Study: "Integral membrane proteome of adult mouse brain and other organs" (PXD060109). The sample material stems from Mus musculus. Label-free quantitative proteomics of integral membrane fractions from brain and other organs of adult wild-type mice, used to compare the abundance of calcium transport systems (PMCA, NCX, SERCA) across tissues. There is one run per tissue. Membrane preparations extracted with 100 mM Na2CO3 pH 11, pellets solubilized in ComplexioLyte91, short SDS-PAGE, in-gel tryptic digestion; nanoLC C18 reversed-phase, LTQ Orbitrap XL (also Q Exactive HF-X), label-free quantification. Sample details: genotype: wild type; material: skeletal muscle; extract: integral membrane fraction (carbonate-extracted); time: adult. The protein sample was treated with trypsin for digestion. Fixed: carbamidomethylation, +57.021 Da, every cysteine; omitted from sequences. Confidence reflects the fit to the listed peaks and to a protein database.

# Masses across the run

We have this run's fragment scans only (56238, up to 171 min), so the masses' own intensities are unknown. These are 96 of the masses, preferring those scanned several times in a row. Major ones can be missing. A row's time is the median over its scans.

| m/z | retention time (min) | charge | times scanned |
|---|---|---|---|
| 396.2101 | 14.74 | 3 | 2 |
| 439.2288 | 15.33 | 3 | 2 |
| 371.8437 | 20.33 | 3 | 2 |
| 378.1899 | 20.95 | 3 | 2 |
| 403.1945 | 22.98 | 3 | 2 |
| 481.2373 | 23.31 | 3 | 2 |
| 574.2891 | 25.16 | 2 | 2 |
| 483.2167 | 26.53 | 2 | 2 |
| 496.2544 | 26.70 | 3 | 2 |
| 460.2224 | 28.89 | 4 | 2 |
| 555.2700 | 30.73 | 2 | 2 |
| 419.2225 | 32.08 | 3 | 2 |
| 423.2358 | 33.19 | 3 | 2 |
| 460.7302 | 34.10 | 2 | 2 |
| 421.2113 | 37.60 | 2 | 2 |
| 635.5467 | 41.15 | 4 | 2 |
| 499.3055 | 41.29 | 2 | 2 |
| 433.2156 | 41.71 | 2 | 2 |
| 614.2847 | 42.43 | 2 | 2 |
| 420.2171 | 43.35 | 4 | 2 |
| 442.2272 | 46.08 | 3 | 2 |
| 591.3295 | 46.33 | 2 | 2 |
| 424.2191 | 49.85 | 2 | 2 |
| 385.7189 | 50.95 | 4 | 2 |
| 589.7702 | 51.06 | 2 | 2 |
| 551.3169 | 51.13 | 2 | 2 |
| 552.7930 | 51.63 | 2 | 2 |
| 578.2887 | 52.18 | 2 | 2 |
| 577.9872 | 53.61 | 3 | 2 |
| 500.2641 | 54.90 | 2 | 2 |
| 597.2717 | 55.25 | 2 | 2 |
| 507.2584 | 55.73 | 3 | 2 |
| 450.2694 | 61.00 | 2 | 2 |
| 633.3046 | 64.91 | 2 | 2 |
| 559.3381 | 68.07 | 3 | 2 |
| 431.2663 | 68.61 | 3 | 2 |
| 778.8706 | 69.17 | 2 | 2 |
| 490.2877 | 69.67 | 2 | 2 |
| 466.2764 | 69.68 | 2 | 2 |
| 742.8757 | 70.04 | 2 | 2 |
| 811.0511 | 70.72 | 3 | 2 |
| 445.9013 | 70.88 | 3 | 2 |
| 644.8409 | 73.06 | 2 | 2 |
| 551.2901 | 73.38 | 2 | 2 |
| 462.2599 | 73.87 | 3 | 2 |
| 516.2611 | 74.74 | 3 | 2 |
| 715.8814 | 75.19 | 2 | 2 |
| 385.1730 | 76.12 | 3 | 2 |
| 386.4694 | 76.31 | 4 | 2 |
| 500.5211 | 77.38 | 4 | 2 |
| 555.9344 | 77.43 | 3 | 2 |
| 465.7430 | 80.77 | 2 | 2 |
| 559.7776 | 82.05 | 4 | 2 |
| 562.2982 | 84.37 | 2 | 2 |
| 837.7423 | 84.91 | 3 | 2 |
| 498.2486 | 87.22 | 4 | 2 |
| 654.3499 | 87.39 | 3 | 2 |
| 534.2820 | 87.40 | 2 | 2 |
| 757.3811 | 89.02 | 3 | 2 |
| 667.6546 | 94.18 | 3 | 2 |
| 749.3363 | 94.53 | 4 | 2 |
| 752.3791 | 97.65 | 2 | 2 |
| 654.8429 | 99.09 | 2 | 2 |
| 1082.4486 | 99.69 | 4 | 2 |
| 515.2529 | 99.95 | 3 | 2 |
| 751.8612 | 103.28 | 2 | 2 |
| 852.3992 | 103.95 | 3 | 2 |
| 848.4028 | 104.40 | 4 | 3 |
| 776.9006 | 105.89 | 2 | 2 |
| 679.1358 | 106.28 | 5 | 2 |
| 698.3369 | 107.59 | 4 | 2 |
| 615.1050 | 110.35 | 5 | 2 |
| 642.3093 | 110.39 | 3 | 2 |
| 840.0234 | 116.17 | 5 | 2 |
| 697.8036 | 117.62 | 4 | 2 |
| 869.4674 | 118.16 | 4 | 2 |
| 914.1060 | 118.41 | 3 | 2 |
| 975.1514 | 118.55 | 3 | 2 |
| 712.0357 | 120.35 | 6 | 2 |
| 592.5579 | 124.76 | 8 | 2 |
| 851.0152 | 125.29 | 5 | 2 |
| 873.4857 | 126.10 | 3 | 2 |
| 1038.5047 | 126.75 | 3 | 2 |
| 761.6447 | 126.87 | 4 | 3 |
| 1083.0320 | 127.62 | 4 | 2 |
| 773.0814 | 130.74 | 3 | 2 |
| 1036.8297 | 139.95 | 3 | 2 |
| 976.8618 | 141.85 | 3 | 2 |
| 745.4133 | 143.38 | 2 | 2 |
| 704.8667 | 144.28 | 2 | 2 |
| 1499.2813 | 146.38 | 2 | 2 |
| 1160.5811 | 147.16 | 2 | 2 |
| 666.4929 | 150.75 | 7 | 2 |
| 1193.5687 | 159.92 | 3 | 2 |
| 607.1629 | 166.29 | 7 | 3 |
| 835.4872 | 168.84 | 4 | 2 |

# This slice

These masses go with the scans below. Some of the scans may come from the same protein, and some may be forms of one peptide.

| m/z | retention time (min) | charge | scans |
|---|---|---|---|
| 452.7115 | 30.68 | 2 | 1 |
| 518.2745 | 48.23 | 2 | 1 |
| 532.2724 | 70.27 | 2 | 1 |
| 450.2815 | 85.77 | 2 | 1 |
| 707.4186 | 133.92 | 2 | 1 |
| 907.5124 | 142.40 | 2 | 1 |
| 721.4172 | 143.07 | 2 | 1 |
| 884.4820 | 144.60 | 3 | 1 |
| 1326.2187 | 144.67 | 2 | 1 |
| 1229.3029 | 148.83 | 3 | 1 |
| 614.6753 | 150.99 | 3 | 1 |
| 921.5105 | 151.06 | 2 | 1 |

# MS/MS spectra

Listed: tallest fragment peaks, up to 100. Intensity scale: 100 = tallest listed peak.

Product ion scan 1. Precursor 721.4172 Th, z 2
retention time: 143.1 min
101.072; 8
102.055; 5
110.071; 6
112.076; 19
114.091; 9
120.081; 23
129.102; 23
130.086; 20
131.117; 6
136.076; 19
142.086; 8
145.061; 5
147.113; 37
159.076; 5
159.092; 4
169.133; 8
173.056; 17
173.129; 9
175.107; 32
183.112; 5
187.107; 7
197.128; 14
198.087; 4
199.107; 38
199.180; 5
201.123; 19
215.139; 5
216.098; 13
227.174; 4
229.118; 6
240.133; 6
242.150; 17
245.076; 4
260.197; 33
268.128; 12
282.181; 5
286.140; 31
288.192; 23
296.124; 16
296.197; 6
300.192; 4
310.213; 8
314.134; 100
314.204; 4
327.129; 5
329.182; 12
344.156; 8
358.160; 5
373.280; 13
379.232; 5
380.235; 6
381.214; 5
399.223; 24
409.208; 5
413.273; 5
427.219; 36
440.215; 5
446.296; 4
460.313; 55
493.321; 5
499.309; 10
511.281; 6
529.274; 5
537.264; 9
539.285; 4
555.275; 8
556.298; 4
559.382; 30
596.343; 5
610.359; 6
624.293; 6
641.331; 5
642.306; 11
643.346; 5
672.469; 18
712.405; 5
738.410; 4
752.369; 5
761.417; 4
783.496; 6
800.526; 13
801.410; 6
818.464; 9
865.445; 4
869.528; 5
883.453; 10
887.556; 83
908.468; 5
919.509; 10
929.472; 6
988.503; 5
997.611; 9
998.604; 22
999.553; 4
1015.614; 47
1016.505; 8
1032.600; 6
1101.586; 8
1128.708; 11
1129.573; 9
Peak labels: 147.113 y1 +K, 260.197 y2 +L, 373.280 y3 +L, 460.313 y4 +S, 559.382 y5 +V, 672.469 y6 +I, 800.526 y7 +Q, 887.556 y8 +S, 1015.614 y9 +Q, 142.086 b1 +[Formyl]-I, 199.107 b2 +G, 314.134 b3 +D, 427.219 b4 +L, 555.275 b5 +Q, 642.306 b6 +S, 883.453 b8 +QI, 129.102 y1-H2O, 130.086 y1-NH3, 783.496 y7-NH3, 997.611 y9-H2O, 499.309 y9-H2O++, 296.124 b3-H2O, 409.208 b4-H2O, 537.264 b5-H2O, 624.293 b6-H2O, 865.445 b8-H2O, 114.091 a1, 286.140 a3, 399.223 a4, 712.405 precursor-H2O++, 145.061 internal GD-CO, 173.056 internal GD, 173.129 internal SL-CO, 183.112 internal SL-H2O, 187.107 internal VS, 198.087 internal QS-H2O, 199.180 internal LL-CO, 201.123 internal SL, 216.098 internal QS, 227.174 internal LL, 229.118 internal DL, 242.150 internal LQ, 282.181 internal IVS-H2O, 300.192 internal IVS, 329.182 internal LQS, 344.156 internal QSQ, 413.273 internal IVSL, 101.072 Q immonium
Possible identities: {"[Formyl]-IGDLQSQIVSLLK": 0.80}

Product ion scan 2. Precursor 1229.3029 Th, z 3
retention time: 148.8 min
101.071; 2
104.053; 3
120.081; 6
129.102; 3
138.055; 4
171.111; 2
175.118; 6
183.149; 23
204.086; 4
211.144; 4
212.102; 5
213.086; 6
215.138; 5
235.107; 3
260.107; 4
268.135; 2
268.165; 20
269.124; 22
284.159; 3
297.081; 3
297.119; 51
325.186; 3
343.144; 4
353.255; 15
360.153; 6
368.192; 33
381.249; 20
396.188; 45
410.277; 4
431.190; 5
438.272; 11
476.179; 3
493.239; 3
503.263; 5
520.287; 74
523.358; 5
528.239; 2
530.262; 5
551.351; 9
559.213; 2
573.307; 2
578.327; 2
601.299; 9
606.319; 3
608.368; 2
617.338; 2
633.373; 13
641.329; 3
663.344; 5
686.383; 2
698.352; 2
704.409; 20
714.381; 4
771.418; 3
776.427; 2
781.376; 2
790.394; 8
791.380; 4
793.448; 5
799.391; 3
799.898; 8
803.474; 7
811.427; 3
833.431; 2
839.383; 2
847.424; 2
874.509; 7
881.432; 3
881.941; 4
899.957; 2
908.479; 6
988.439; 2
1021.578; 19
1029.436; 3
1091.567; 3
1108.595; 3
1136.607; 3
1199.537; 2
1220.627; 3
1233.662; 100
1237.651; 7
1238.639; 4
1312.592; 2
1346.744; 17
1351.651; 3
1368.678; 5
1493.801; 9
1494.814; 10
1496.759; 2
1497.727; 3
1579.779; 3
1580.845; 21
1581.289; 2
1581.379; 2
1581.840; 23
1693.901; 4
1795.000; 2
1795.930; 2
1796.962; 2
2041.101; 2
Peak labels: 175.118 y1 +R, 520.287 y4 +PTF, 633.373 y5 +I, 704.409 y6 +A, 803.474 y7 +V, 874.509 y8 +A, 1021.578 y9 +F, 1136.607 y10 +D, 1233.662 y11 +P, 617.338 y11++, 1346.744 y12 +I, 1493.801 y13 +F, 1580.845 y14 +S, 297.119 b4, 396.188 b5 +V, 493.239 b6 +P, 606.319 b7 +I, 663.344 b8 +G, 776.427 b9 +I, 503.263 y4-NH3, 269.124 a4, 368.192 a5, 578.327 a7, 171.111 internal AV, 183.149 internal PI-CO, 211.144 internal PI, 213.086 internal PD, 215.138 internal TI, 235.107 internal SF, 260.107 internal MQ, 268.165 internal AVP, 325.186 internal GAVP, 360.153 internal PDF, 381.249 internal AVPI, 431.190 internal PDFA, 438.272 internal PIGIG, 476.179 internal SEMQ, 530.262 internal PDFAV, 551.351 internal PIGIGI, 601.299 internal PDFAVA, 101.071 Q immonium, 104.053 M immonium, 120.081 F immonium, 1494.814 y13 13C, 1581.840 y14 13C
Possible identities: {"[Gln->pyro-Glu]-QGGAVPIGIGIGNADISEMQTISFIPDFAVAIPTFR": 0.99}

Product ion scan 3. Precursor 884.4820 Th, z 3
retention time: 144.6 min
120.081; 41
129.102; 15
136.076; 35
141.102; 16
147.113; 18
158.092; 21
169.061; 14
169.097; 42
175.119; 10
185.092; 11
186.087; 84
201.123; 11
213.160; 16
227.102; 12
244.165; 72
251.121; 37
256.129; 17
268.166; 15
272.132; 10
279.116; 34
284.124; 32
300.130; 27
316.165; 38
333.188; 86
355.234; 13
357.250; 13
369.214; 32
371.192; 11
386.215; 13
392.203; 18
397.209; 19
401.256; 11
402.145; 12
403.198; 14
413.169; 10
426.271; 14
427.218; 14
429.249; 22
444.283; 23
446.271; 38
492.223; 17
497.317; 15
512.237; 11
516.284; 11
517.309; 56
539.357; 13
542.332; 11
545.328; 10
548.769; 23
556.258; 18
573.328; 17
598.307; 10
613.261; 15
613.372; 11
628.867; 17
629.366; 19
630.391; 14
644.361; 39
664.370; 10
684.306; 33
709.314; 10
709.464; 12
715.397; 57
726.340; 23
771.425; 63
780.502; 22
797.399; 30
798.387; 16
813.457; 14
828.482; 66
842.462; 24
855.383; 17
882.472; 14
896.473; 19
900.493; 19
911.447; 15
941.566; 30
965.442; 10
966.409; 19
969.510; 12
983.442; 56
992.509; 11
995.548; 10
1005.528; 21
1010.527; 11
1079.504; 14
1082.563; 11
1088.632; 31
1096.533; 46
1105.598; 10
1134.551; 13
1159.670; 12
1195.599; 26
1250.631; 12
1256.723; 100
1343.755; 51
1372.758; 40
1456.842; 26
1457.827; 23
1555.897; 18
Peak labels: 147.113 y1 +K, 244.165 y2 +P, 357.250 y3 +L, 444.283 y4 +S, 573.328 y5 +E, 644.361 y6 +A, 715.397 y7 +A, 828.482 y8 +L, 941.566 y9 +I, 1088.632 y10 +F, 1159.670 y11 +A, 1256.723 y12 +P, 628.867 y12++, 1343.755 y13 +S, 1456.842 y14 +L, 1555.897 y15 +V, 186.087 b2 +NA, 300.130 b3 +N, 613.261 b6 +PSE, 726.340 b7 +L, 855.383 b8 +E, 983.442 b9 +Q, 1096.533 b10 +I, 1195.599 b11 +V, 129.102 y1-H2O, 426.271 y4-H2O, 169.061 b2-NH3, 709.314 b7-NH3, 966.409 b9-NH3, 1079.504 b10-NH3, 158.092 a2, 272.132 a3, 141.102 internal PA-CO, 169.097 internal PA, 185.092 internal PS, 201.123 internal LS, 213.160 internal IV, 256.129 internal SPA, 316.165 internal PAF, 369.214 internal LSPA, 371.192 internal LEQ, 403.198 internal SPAF, 427.218 internal PSEL, 429.249 internal PAFI, 542.332 internal PAFIL, 556.258 internal PSELE, 613.372 internal PAFILA, 120.081 F immonium, 629.366 y12++ 13C
Possible identities: {"NANPSELEQIVLSPAFILAAESLPK": 0.99}
Looks chimeric with: MFIIDKVDGDVCSLNEFSITGSTYAPEGEVLK (4+), giving 279.116 b2, 392.203 b3, 545.328 y5, 771.425 y7, 842.462 y8, 1005.528 y9, 1134.551 b10, 1250.631 y12

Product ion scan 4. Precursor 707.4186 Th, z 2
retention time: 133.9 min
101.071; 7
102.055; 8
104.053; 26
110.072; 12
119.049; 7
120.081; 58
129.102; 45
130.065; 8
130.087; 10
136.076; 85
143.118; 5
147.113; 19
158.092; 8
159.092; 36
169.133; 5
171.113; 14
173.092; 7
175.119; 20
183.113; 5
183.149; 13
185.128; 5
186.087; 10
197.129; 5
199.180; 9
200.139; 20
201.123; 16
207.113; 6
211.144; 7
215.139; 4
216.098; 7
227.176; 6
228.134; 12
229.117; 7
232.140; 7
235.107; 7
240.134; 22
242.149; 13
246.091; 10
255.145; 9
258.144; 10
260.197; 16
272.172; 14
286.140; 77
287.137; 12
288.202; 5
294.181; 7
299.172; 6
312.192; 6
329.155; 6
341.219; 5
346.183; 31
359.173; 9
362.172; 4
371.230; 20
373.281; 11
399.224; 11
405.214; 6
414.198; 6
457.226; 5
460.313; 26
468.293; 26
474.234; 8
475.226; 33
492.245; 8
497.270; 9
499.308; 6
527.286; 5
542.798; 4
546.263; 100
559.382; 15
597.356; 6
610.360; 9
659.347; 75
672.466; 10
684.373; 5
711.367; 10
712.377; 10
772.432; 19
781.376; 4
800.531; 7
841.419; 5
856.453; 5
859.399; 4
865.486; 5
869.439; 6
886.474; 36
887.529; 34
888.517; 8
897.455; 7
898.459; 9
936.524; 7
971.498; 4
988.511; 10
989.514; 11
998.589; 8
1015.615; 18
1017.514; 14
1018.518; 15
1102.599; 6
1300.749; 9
Peak labels: 147.113 y1 +K, 260.197 y2 +L, 373.281 y3 +L, 460.313 y4 +S, 559.382 y5 +V, 672.466 y6 +I, 800.531 y7 +Q, 1015.615 y9 +QS, 1300.749 y12 +GDL, 171.113 b2 +IG, 286.140 b3 +D, 399.224 b4 +L, 527.286 b5 +Q, 129.102 y1-H2O, 130.087 y1-NH3, 998.589 y9-NH3, 499.308 y9-H2O++, 936.524 b9-H2O, 143.118 a2, 258.144 a3, 371.230 a4, 101.071 Q immonium
Possible identities: {"IGDLQSQIVSLLK": 0.99}

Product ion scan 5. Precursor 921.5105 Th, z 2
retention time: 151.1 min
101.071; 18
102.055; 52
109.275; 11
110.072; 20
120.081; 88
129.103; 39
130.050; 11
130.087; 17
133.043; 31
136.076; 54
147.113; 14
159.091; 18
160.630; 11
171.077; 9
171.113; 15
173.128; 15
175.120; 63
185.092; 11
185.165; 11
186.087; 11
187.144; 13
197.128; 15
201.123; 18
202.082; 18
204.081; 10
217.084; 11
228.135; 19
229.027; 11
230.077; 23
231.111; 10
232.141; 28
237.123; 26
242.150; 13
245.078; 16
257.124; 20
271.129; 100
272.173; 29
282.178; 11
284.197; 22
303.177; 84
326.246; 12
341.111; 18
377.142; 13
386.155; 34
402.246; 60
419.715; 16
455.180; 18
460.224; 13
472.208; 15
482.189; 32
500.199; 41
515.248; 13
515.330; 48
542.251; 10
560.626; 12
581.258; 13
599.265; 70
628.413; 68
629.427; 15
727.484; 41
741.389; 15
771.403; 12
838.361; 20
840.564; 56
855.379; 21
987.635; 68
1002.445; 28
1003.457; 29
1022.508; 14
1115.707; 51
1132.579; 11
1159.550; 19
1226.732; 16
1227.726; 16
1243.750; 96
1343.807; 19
Peak labels: 175.120 y1 +R, 232.141 y2 +G, 303.177 y3 +A, 402.246 y4 +V, 515.330 y5 +L, 628.413 y6 +L, 727.484 y7 +V, 840.564 y8 +L, 987.635 y9 +F, 1243.750 y11 +QQ, 271.129 b2 +[Formyl]-IE, 386.155 b3 +D, 500.199 b4 +N, 599.265 b5 +V, 855.379 b7 +QQ, 1002.445 b8 +F, 1226.732 y11-NH3, 482.189 b4-H2O, 581.258 b5-H2O, 838.361 b7-NH3, 171.113 internal VA, 202.082 internal DN-CO, 217.084 internal ED-CO, 228.135 internal VQ, 230.077 internal DN, 245.078 internal ED, 257.124 internal QQ, 284.197 internal LVA, 326.246 internal LVL, 101.071 Q immonium, 102.055 E immonium, 120.081 F immonium, 1003.457 b8 13C, 1227.726 y11-NH3 13C
Possible identities: {"[Formyl]-IEDNVQQFLVLLVAGR": 0.55}

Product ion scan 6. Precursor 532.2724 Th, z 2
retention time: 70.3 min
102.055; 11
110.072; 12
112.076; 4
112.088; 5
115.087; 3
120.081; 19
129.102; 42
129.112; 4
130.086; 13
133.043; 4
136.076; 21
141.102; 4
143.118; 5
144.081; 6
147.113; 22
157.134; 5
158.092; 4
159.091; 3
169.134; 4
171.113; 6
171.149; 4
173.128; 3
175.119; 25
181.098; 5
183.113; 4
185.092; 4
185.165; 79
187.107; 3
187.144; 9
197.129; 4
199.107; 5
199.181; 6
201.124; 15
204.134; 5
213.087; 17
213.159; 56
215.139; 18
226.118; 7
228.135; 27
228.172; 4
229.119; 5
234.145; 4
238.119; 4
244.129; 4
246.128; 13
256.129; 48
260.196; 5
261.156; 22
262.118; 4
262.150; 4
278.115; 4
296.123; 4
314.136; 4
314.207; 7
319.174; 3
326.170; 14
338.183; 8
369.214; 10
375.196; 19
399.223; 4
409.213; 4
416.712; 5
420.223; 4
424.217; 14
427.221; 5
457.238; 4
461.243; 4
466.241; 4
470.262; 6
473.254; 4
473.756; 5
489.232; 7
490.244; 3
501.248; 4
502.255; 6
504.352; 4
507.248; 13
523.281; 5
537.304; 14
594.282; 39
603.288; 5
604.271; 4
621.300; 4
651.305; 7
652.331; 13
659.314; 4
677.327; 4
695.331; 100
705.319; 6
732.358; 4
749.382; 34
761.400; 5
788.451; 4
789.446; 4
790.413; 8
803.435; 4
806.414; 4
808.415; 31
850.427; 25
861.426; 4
Peak labels: 175.119 y1 +R, 262.150 y2 +S, 319.174 y3 +G, 420.223 y4 +T, 507.248 y5 +S, 594.282 y6 +S, 695.331 y7 +T, 808.415 y8 +L, 256.129 b2 +[Formyl]-NI, 369.214 b3 +L, 470.262 b4 +T, 158.092 y1-NH3, 677.327 y7-H2O, 790.413 y8-H2O, 238.119 b2-H2O, 228.135 a2, 112.088 R-NH3 immonium, 129.112 R immonium
Possible identities: {"[Formyl]-NILTSSTGSR": 0.85}

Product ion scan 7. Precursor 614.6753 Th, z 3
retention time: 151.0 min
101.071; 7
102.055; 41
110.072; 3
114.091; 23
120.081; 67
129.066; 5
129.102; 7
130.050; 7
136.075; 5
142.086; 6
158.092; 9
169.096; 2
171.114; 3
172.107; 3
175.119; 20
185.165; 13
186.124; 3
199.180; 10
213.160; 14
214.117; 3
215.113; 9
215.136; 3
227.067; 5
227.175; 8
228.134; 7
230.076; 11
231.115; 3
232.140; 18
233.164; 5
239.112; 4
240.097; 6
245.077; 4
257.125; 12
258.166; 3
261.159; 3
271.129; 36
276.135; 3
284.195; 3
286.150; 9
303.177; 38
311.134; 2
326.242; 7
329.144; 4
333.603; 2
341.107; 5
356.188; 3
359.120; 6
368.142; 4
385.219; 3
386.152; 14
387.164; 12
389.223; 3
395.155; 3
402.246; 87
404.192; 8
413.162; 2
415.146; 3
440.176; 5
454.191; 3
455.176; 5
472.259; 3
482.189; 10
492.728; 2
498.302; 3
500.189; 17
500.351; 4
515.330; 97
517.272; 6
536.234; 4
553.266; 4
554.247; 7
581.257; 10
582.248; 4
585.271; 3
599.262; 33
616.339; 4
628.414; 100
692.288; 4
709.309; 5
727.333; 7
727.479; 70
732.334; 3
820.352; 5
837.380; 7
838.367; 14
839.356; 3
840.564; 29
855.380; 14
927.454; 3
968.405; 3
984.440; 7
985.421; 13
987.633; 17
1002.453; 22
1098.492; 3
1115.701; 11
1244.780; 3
Peak labels: 175.119 y1 +R, 232.140 y2 +G, 303.177 y3 +A, 402.246 y4 +V, 515.330 y5 +L, 258.166 y5++, 628.414 y6 +L, 727.479 y7 +V, 840.564 y8 +L, 987.633 y9 +F, 1115.701 y10 +Q, 142.086 b1 +[Formyl]-I, 271.129 b2 +E, 386.152 b3 +D, 599.262 b5 +NV, 727.333 b6 +Q, 855.380 b7 +Q, 1002.453 b8 +F, 158.092 y1-NH3, 215.113 y2-NH3, 286.150 y3-NH3, 385.219 y4-NH3, 498.302 y5-NH3, 368.142 b3-H2O, 482.189 b4-H2O, 581.257 b5-H2O, 709.309 b6-H2O, 837.380 b7-H2O, 984.440 b8-H2O, 985.421 b8-NH3, 114.091 a1, 129.066 internal AG, 171.114 internal VA, 185.165 internal LV-CO, 186.124 internal NV-CO, 199.180 internal LL-CO, 213.160 internal LV, 214.117 internal NV, 227.067 internal ED-H2O, 227.175 internal LL, 228.134 internal VQ, 230.076 internal DN, 233.164 internal FL-CO, 245.077 internal ED, 257.125 internal QQ, 261.159 internal FL, 276.135 internal QF, 284.195 internal LVA, 326.242 internal LVL, 329.144 internal DNV, 341.107 internal EDN-H2O, 359.120 internal EDN, 404.192 internal QQF, 517.272 internal QQFL, 101.071 Q immonium, 102.055 E immonium, 120.081 F immonium
Possible identities: {"[Formyl]-IEDNVQQFLVLLVAGR": 0.55}

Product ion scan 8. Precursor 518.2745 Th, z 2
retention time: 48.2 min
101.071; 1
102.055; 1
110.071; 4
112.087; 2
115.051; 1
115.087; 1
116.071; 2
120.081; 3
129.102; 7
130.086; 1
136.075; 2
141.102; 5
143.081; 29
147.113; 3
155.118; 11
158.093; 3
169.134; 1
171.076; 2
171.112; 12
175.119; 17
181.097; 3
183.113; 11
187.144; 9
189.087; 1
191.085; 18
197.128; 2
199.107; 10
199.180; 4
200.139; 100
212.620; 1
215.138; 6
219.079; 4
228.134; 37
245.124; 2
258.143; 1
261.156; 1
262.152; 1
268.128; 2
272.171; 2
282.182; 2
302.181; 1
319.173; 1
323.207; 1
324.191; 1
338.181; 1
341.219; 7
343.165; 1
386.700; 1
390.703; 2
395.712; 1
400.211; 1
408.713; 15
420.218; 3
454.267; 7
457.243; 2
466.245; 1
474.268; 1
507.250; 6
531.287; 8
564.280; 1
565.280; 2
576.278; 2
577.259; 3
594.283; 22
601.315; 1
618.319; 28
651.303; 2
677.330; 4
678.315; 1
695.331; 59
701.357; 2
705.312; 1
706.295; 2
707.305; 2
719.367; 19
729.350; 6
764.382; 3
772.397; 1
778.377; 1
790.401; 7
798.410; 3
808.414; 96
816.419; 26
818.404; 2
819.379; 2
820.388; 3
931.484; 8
Compared with scan 6, the neutral mass is about 28.00 Da lighter. The peaks in common include scan 6's y1, y2, y3, y4, y5, y6, y7 and y8. Moved by the same mass: that scan's b2 to 228.134, b3 to 341.219.
Peak labels: 175.119 y1 +R, 262.152 y2 +S, 319.173 y3 +G, 420.218 y4 +T, 507.250 y5 +S, 594.283 y6 +S, 695.331 y7 +T, 808.414 y8 +L, 228.134 b2 +NI, 341.219 b3 +L, 158.093 y1-NH3, 245.124 y2-NH3, 576.278 y6-H2O, 577.259 y6-NH3, 790.401 y8-H2O, 323.207 b3-H2O, 324.191 b3-NH3, 200.139 a2, 171.076 internal TS-H2O, 187.144 internal LT-CO, 189.087 internal TS, 197.128 internal LT-H2O, 215.138 internal LT, 112.087 R-NH3 immonium
Possible identities: {"NILTSSTGSR": 0.99}

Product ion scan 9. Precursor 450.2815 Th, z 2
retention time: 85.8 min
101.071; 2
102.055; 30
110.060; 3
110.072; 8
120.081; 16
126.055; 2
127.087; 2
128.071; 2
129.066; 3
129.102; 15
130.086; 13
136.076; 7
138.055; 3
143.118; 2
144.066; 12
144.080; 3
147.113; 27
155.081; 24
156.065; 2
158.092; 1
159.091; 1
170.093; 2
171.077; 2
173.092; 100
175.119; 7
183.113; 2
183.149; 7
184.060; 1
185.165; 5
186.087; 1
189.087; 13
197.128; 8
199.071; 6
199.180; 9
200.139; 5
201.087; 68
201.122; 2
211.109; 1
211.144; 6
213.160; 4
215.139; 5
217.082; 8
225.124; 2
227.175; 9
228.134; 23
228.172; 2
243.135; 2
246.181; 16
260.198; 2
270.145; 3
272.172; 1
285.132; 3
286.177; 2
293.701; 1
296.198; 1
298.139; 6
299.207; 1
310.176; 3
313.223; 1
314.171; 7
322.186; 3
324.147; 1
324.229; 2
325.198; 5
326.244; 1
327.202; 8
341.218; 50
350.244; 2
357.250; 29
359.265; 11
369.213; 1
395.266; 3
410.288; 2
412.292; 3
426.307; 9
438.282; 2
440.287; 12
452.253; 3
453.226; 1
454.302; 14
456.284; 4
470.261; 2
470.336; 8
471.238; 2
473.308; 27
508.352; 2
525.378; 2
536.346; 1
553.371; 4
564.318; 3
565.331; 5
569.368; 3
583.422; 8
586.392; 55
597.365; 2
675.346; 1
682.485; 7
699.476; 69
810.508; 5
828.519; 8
Peak labels: 147.113 y1 +K, 246.181 y2 +V, 359.265 y3 +L, 473.308 y4 +N, 586.392 y5 +L, 293.701 y5++, 699.476 y6 +I, 350.244 y6++, 828.519 y7 +E, 201.087 b2 +AE, 314.171 b3 +I, 129.102 y1-H2O, 130.086 y1-NH3, 228.172 y2-H2O, 456.284 y4-NH3, 569.368 y5-NH3, 810.508 y7-H2O, 173.092 a2, 286.177 a3, 185.165 internal LV-CO, 199.180 internal IL-CO, 200.139 internal LN-CO, 213.160 internal LV, 215.139 internal EI-CO, 225.124 internal EI-H2O, 227.175 internal IL, 228.134 internal LN, 243.135 internal EI, 327.202 internal NLV, 341.218 internal ILN, 440.287 internal LNLV, 454.302 internal ILNL, 470.261 internal EILN, 102.055 E immonium
Possible identities: {"AEILNLVK": 0.99}

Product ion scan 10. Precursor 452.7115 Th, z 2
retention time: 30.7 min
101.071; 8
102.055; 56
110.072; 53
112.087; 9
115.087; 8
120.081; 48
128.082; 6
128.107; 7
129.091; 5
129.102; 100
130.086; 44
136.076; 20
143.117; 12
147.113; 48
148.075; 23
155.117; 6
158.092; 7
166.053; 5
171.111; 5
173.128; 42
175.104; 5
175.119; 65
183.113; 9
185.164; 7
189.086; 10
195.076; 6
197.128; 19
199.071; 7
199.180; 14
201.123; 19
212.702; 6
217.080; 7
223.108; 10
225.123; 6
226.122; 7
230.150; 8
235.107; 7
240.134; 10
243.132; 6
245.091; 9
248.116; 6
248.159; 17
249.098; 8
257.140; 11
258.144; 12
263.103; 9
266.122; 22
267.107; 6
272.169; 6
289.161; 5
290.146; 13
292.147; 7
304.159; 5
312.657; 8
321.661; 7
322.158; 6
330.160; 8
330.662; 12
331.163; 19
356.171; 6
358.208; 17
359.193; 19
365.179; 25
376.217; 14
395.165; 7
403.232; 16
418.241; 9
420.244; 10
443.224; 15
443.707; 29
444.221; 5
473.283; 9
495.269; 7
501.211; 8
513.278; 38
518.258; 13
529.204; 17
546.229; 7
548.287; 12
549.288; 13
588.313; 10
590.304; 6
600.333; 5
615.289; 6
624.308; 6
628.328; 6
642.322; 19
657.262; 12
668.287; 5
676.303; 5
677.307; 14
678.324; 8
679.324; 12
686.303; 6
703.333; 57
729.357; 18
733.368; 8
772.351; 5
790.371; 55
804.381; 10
Peak labels: 147.113 y1 +K, 248.159 y2 +T, 376.217 y3 +Q, 513.278 y4 +H, 257.140 y4++, 642.322 y5 +E, 321.661 y5++, 729.357 y6 +S, 365.179 y6++, 263.103 b2 +[Formyl]-FS, 529.204 b4 +EH, 657.262 b5 +Q, 129.102 y1-H2O, 130.086 y1-NH3, 230.150 y2-H2O, 358.208 y3-H2O, 359.193 y3-NH3, 495.269 y4-H2O, 624.308 y5-H2O, 312.657 y5-H2O++, 356.171 y6-H2O++, 245.091 b2-H2O, 148.075 a1, 235.107 a2, 501.211 a4, 443.707 precursor-H2O++, 395.165 internal EHQ, 101.071 Q immonium, 102.055 E immonium, 110.072 H immonium, 120.081 F immonium
Possible identities: {"[Formyl]-FSEHQTK": 0.90}

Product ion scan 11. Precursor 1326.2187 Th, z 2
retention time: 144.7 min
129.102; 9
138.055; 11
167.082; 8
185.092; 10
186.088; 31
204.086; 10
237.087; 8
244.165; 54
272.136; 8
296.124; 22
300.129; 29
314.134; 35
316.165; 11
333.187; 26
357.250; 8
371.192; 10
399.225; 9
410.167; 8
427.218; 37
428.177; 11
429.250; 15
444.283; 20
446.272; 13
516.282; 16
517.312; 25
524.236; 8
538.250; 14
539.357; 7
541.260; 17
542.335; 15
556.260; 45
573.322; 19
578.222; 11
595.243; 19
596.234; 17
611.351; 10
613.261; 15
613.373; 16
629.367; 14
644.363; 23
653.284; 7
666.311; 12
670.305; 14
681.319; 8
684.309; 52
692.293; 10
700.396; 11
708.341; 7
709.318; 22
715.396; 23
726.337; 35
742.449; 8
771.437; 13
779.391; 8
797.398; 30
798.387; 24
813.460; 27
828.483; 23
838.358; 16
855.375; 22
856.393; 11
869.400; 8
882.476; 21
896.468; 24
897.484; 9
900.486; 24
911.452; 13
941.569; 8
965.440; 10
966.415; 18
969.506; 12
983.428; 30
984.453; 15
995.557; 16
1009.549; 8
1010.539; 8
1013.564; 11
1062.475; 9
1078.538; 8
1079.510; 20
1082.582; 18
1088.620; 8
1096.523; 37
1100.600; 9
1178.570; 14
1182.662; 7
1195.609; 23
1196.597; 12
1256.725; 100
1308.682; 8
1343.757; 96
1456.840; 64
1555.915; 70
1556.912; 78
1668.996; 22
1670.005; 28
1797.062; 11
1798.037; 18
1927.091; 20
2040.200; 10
The same neutral mass as scan 3, at another charge and at about the same time. Shared peaks include that scan's y7, y8, y9, y10, y12, y13, y14 and y15.
Peak labels: 244.165 y2 +PK, 357.250 y3 +L, 444.283 y4 +S, 573.322 y5 +E, 644.363 y6 +A, 715.396 y7 +A, 828.483 y8 +L, 941.569 y9 +I, 1088.620 y10 +F, 1256.725 y12 +PA, 1343.757 y13 +S, 1456.840 y14 +L, 1555.915 y15 +V, 1668.996 y16 +I, 1797.062 y17 +Q, 186.088 b2 +NA, 300.129 b3 +N, 613.261 b6 +PSE, 726.337 b7 +L, 855.375 b8 +E, 983.428 b9 +Q, 1096.523 b10 +I, 1195.609 b11 +V, 1308.682 b12 +L, 129.102 y1-H2O, 595.243 b6-H2O, 596.234 b6-NH3, 708.341 b7-H2O, 709.318 b7-NH3, 838.358 b8-NH3, 965.440 b9-H2O, 966.415 b9-NH3, 1079.510 b10-NH3, 1178.570 b11-NH3, 272.136 a3, 167.082 internal PS-H2O, 185.092 internal PS, 296.124 internal PSE-H2O, 314.134 internal PSE, 316.165 internal PAF, 371.192 internal LEQ, 427.218 internal PSEL, 428.177 internal NPSE, 429.250 internal PAFI, 542.335 internal PAFIL, 556.260 internal PSELE, 613.373 internal PAFILA, 1556.912 y15 13C, 1670.005 y16 13C
Possible identities: {"NANPSELEQIVLSPAFILAAESLPK": 0.99}

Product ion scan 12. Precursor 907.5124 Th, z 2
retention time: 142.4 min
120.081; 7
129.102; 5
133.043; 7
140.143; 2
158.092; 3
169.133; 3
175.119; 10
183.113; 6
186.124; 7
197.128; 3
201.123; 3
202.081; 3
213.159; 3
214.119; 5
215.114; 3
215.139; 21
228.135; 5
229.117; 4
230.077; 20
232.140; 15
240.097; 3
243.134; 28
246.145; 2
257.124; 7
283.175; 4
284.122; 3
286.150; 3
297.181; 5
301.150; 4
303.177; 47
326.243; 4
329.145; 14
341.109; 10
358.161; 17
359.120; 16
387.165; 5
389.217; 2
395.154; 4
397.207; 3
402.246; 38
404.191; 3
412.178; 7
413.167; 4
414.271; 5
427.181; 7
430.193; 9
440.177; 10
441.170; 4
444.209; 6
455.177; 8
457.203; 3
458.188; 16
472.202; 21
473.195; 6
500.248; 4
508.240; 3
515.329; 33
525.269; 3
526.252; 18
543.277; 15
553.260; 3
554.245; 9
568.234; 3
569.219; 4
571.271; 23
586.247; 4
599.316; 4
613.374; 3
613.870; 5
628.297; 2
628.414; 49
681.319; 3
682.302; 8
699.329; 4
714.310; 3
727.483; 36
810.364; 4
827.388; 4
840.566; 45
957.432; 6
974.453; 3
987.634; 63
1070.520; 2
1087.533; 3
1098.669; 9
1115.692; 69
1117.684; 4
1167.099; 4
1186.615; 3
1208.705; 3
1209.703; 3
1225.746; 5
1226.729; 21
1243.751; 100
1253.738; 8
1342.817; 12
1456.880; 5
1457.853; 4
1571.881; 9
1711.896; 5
Peak labels: 175.119 y1 +R, 232.140 y2 +G, 303.177 y3 +A, 402.246 y4 +V, 515.329 y5 +L, 628.414 y6 +L, 727.483 y7 +V, 840.566 y8 +L, 987.634 y9 +F, 1115.692 y10 +Q, 1243.751 y11 +Q, 1342.817 y12 +V, 1571.881 y14 +DN, 243.134 b2 +IE, 358.161 b3 +D, 472.202 b4 +N, 571.271 b5 +V, 699.329 b6 +Q, 827.388 b7 +Q, 974.453 b8 +F, 1087.533 b9 +L, 1186.615 b10 +V, 158.092 y1-NH3, 215.114 y2-NH3, 286.150 y3-NH3, 1098.669 y10-NH3, 1226.729 y11-NH3, 613.870 y11-NH3++, 455.177 b4-NH3, 553.260 b5-H2O, 554.245 b5-NH3, 681.319 b6-H2O, 682.302 b6-NH3, 810.364 b7-NH3, 957.432 b8-NH3, 1070.520 b9-NH3, 215.139 a2, 444.209 a4, 543.277 a5, 186.124 internal NV-CO, 202.081 internal DN-CO, 213.159 internal LV, 214.119 internal NV, 228.135 internal VQ, 230.077 internal DN, 257.124 internal QQ, 326.243 internal LVL, 329.145 internal DNV, 341.109 internal EDN-H2O, 359.120 internal EDN, 389.217 internal QFL, 404.191 internal QQF, 457.203 internal DNVQ, 458.188 internal EDNV, 120.081 F immonium
Possible identities: {"IEDNVQQFLVLLVAGR": 0.99}

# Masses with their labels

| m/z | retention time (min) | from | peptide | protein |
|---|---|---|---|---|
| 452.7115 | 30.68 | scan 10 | [Formyl]-FSEHQTK | Col6a3 |
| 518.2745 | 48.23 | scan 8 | NILTSSTGSR | Col6a3 |
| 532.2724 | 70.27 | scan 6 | [Formyl]-NILTSSTGSR | Col6a3 |
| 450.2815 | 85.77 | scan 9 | AEILNLVK | Col6a3 |
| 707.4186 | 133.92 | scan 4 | IGDLQSQIVSLLK | Col6a3 |
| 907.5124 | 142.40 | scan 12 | IEDNVQQFLVLLVAGR | Col6a3 |
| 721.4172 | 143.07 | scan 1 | [Formyl]-IGDLQSQIVSLLK (uncertain) | Col6a3, if the peptide is right |
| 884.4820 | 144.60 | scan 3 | NANPSELEQIVLSPAFILAAESLPK | Col6a3 |
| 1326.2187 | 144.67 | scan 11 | NANPSELEQIVLSPAFILAAESLPK | Col6a3 |
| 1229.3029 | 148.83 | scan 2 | [Gln->pyro-Glu]-QGGAVPIGIGIGNADISEMQTISFIPDFAVAIPTFR | Col6a3 |
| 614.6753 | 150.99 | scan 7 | [Formyl]-IEDNVQQFLVLLVAGR (uncertain) | Col6a3, if the peptide is right |
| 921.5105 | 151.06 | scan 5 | [Formyl]-IEDNVQQFLVLLVAGR (uncertain) | Col6a3, if the peptide is right |

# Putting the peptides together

- Scans 2, 3, 4, 6, 8, 9, 10, 11 and 12: 7 peptides of Collagen alpha-3(VI) chain (Col6a3, E9PWQ3). These scans cover residues 889-903, 935-950, 976-1013, 1115-1124 and 1154-1189 of its 3284 residues. Scans 1, 5 and 7 may belong here too.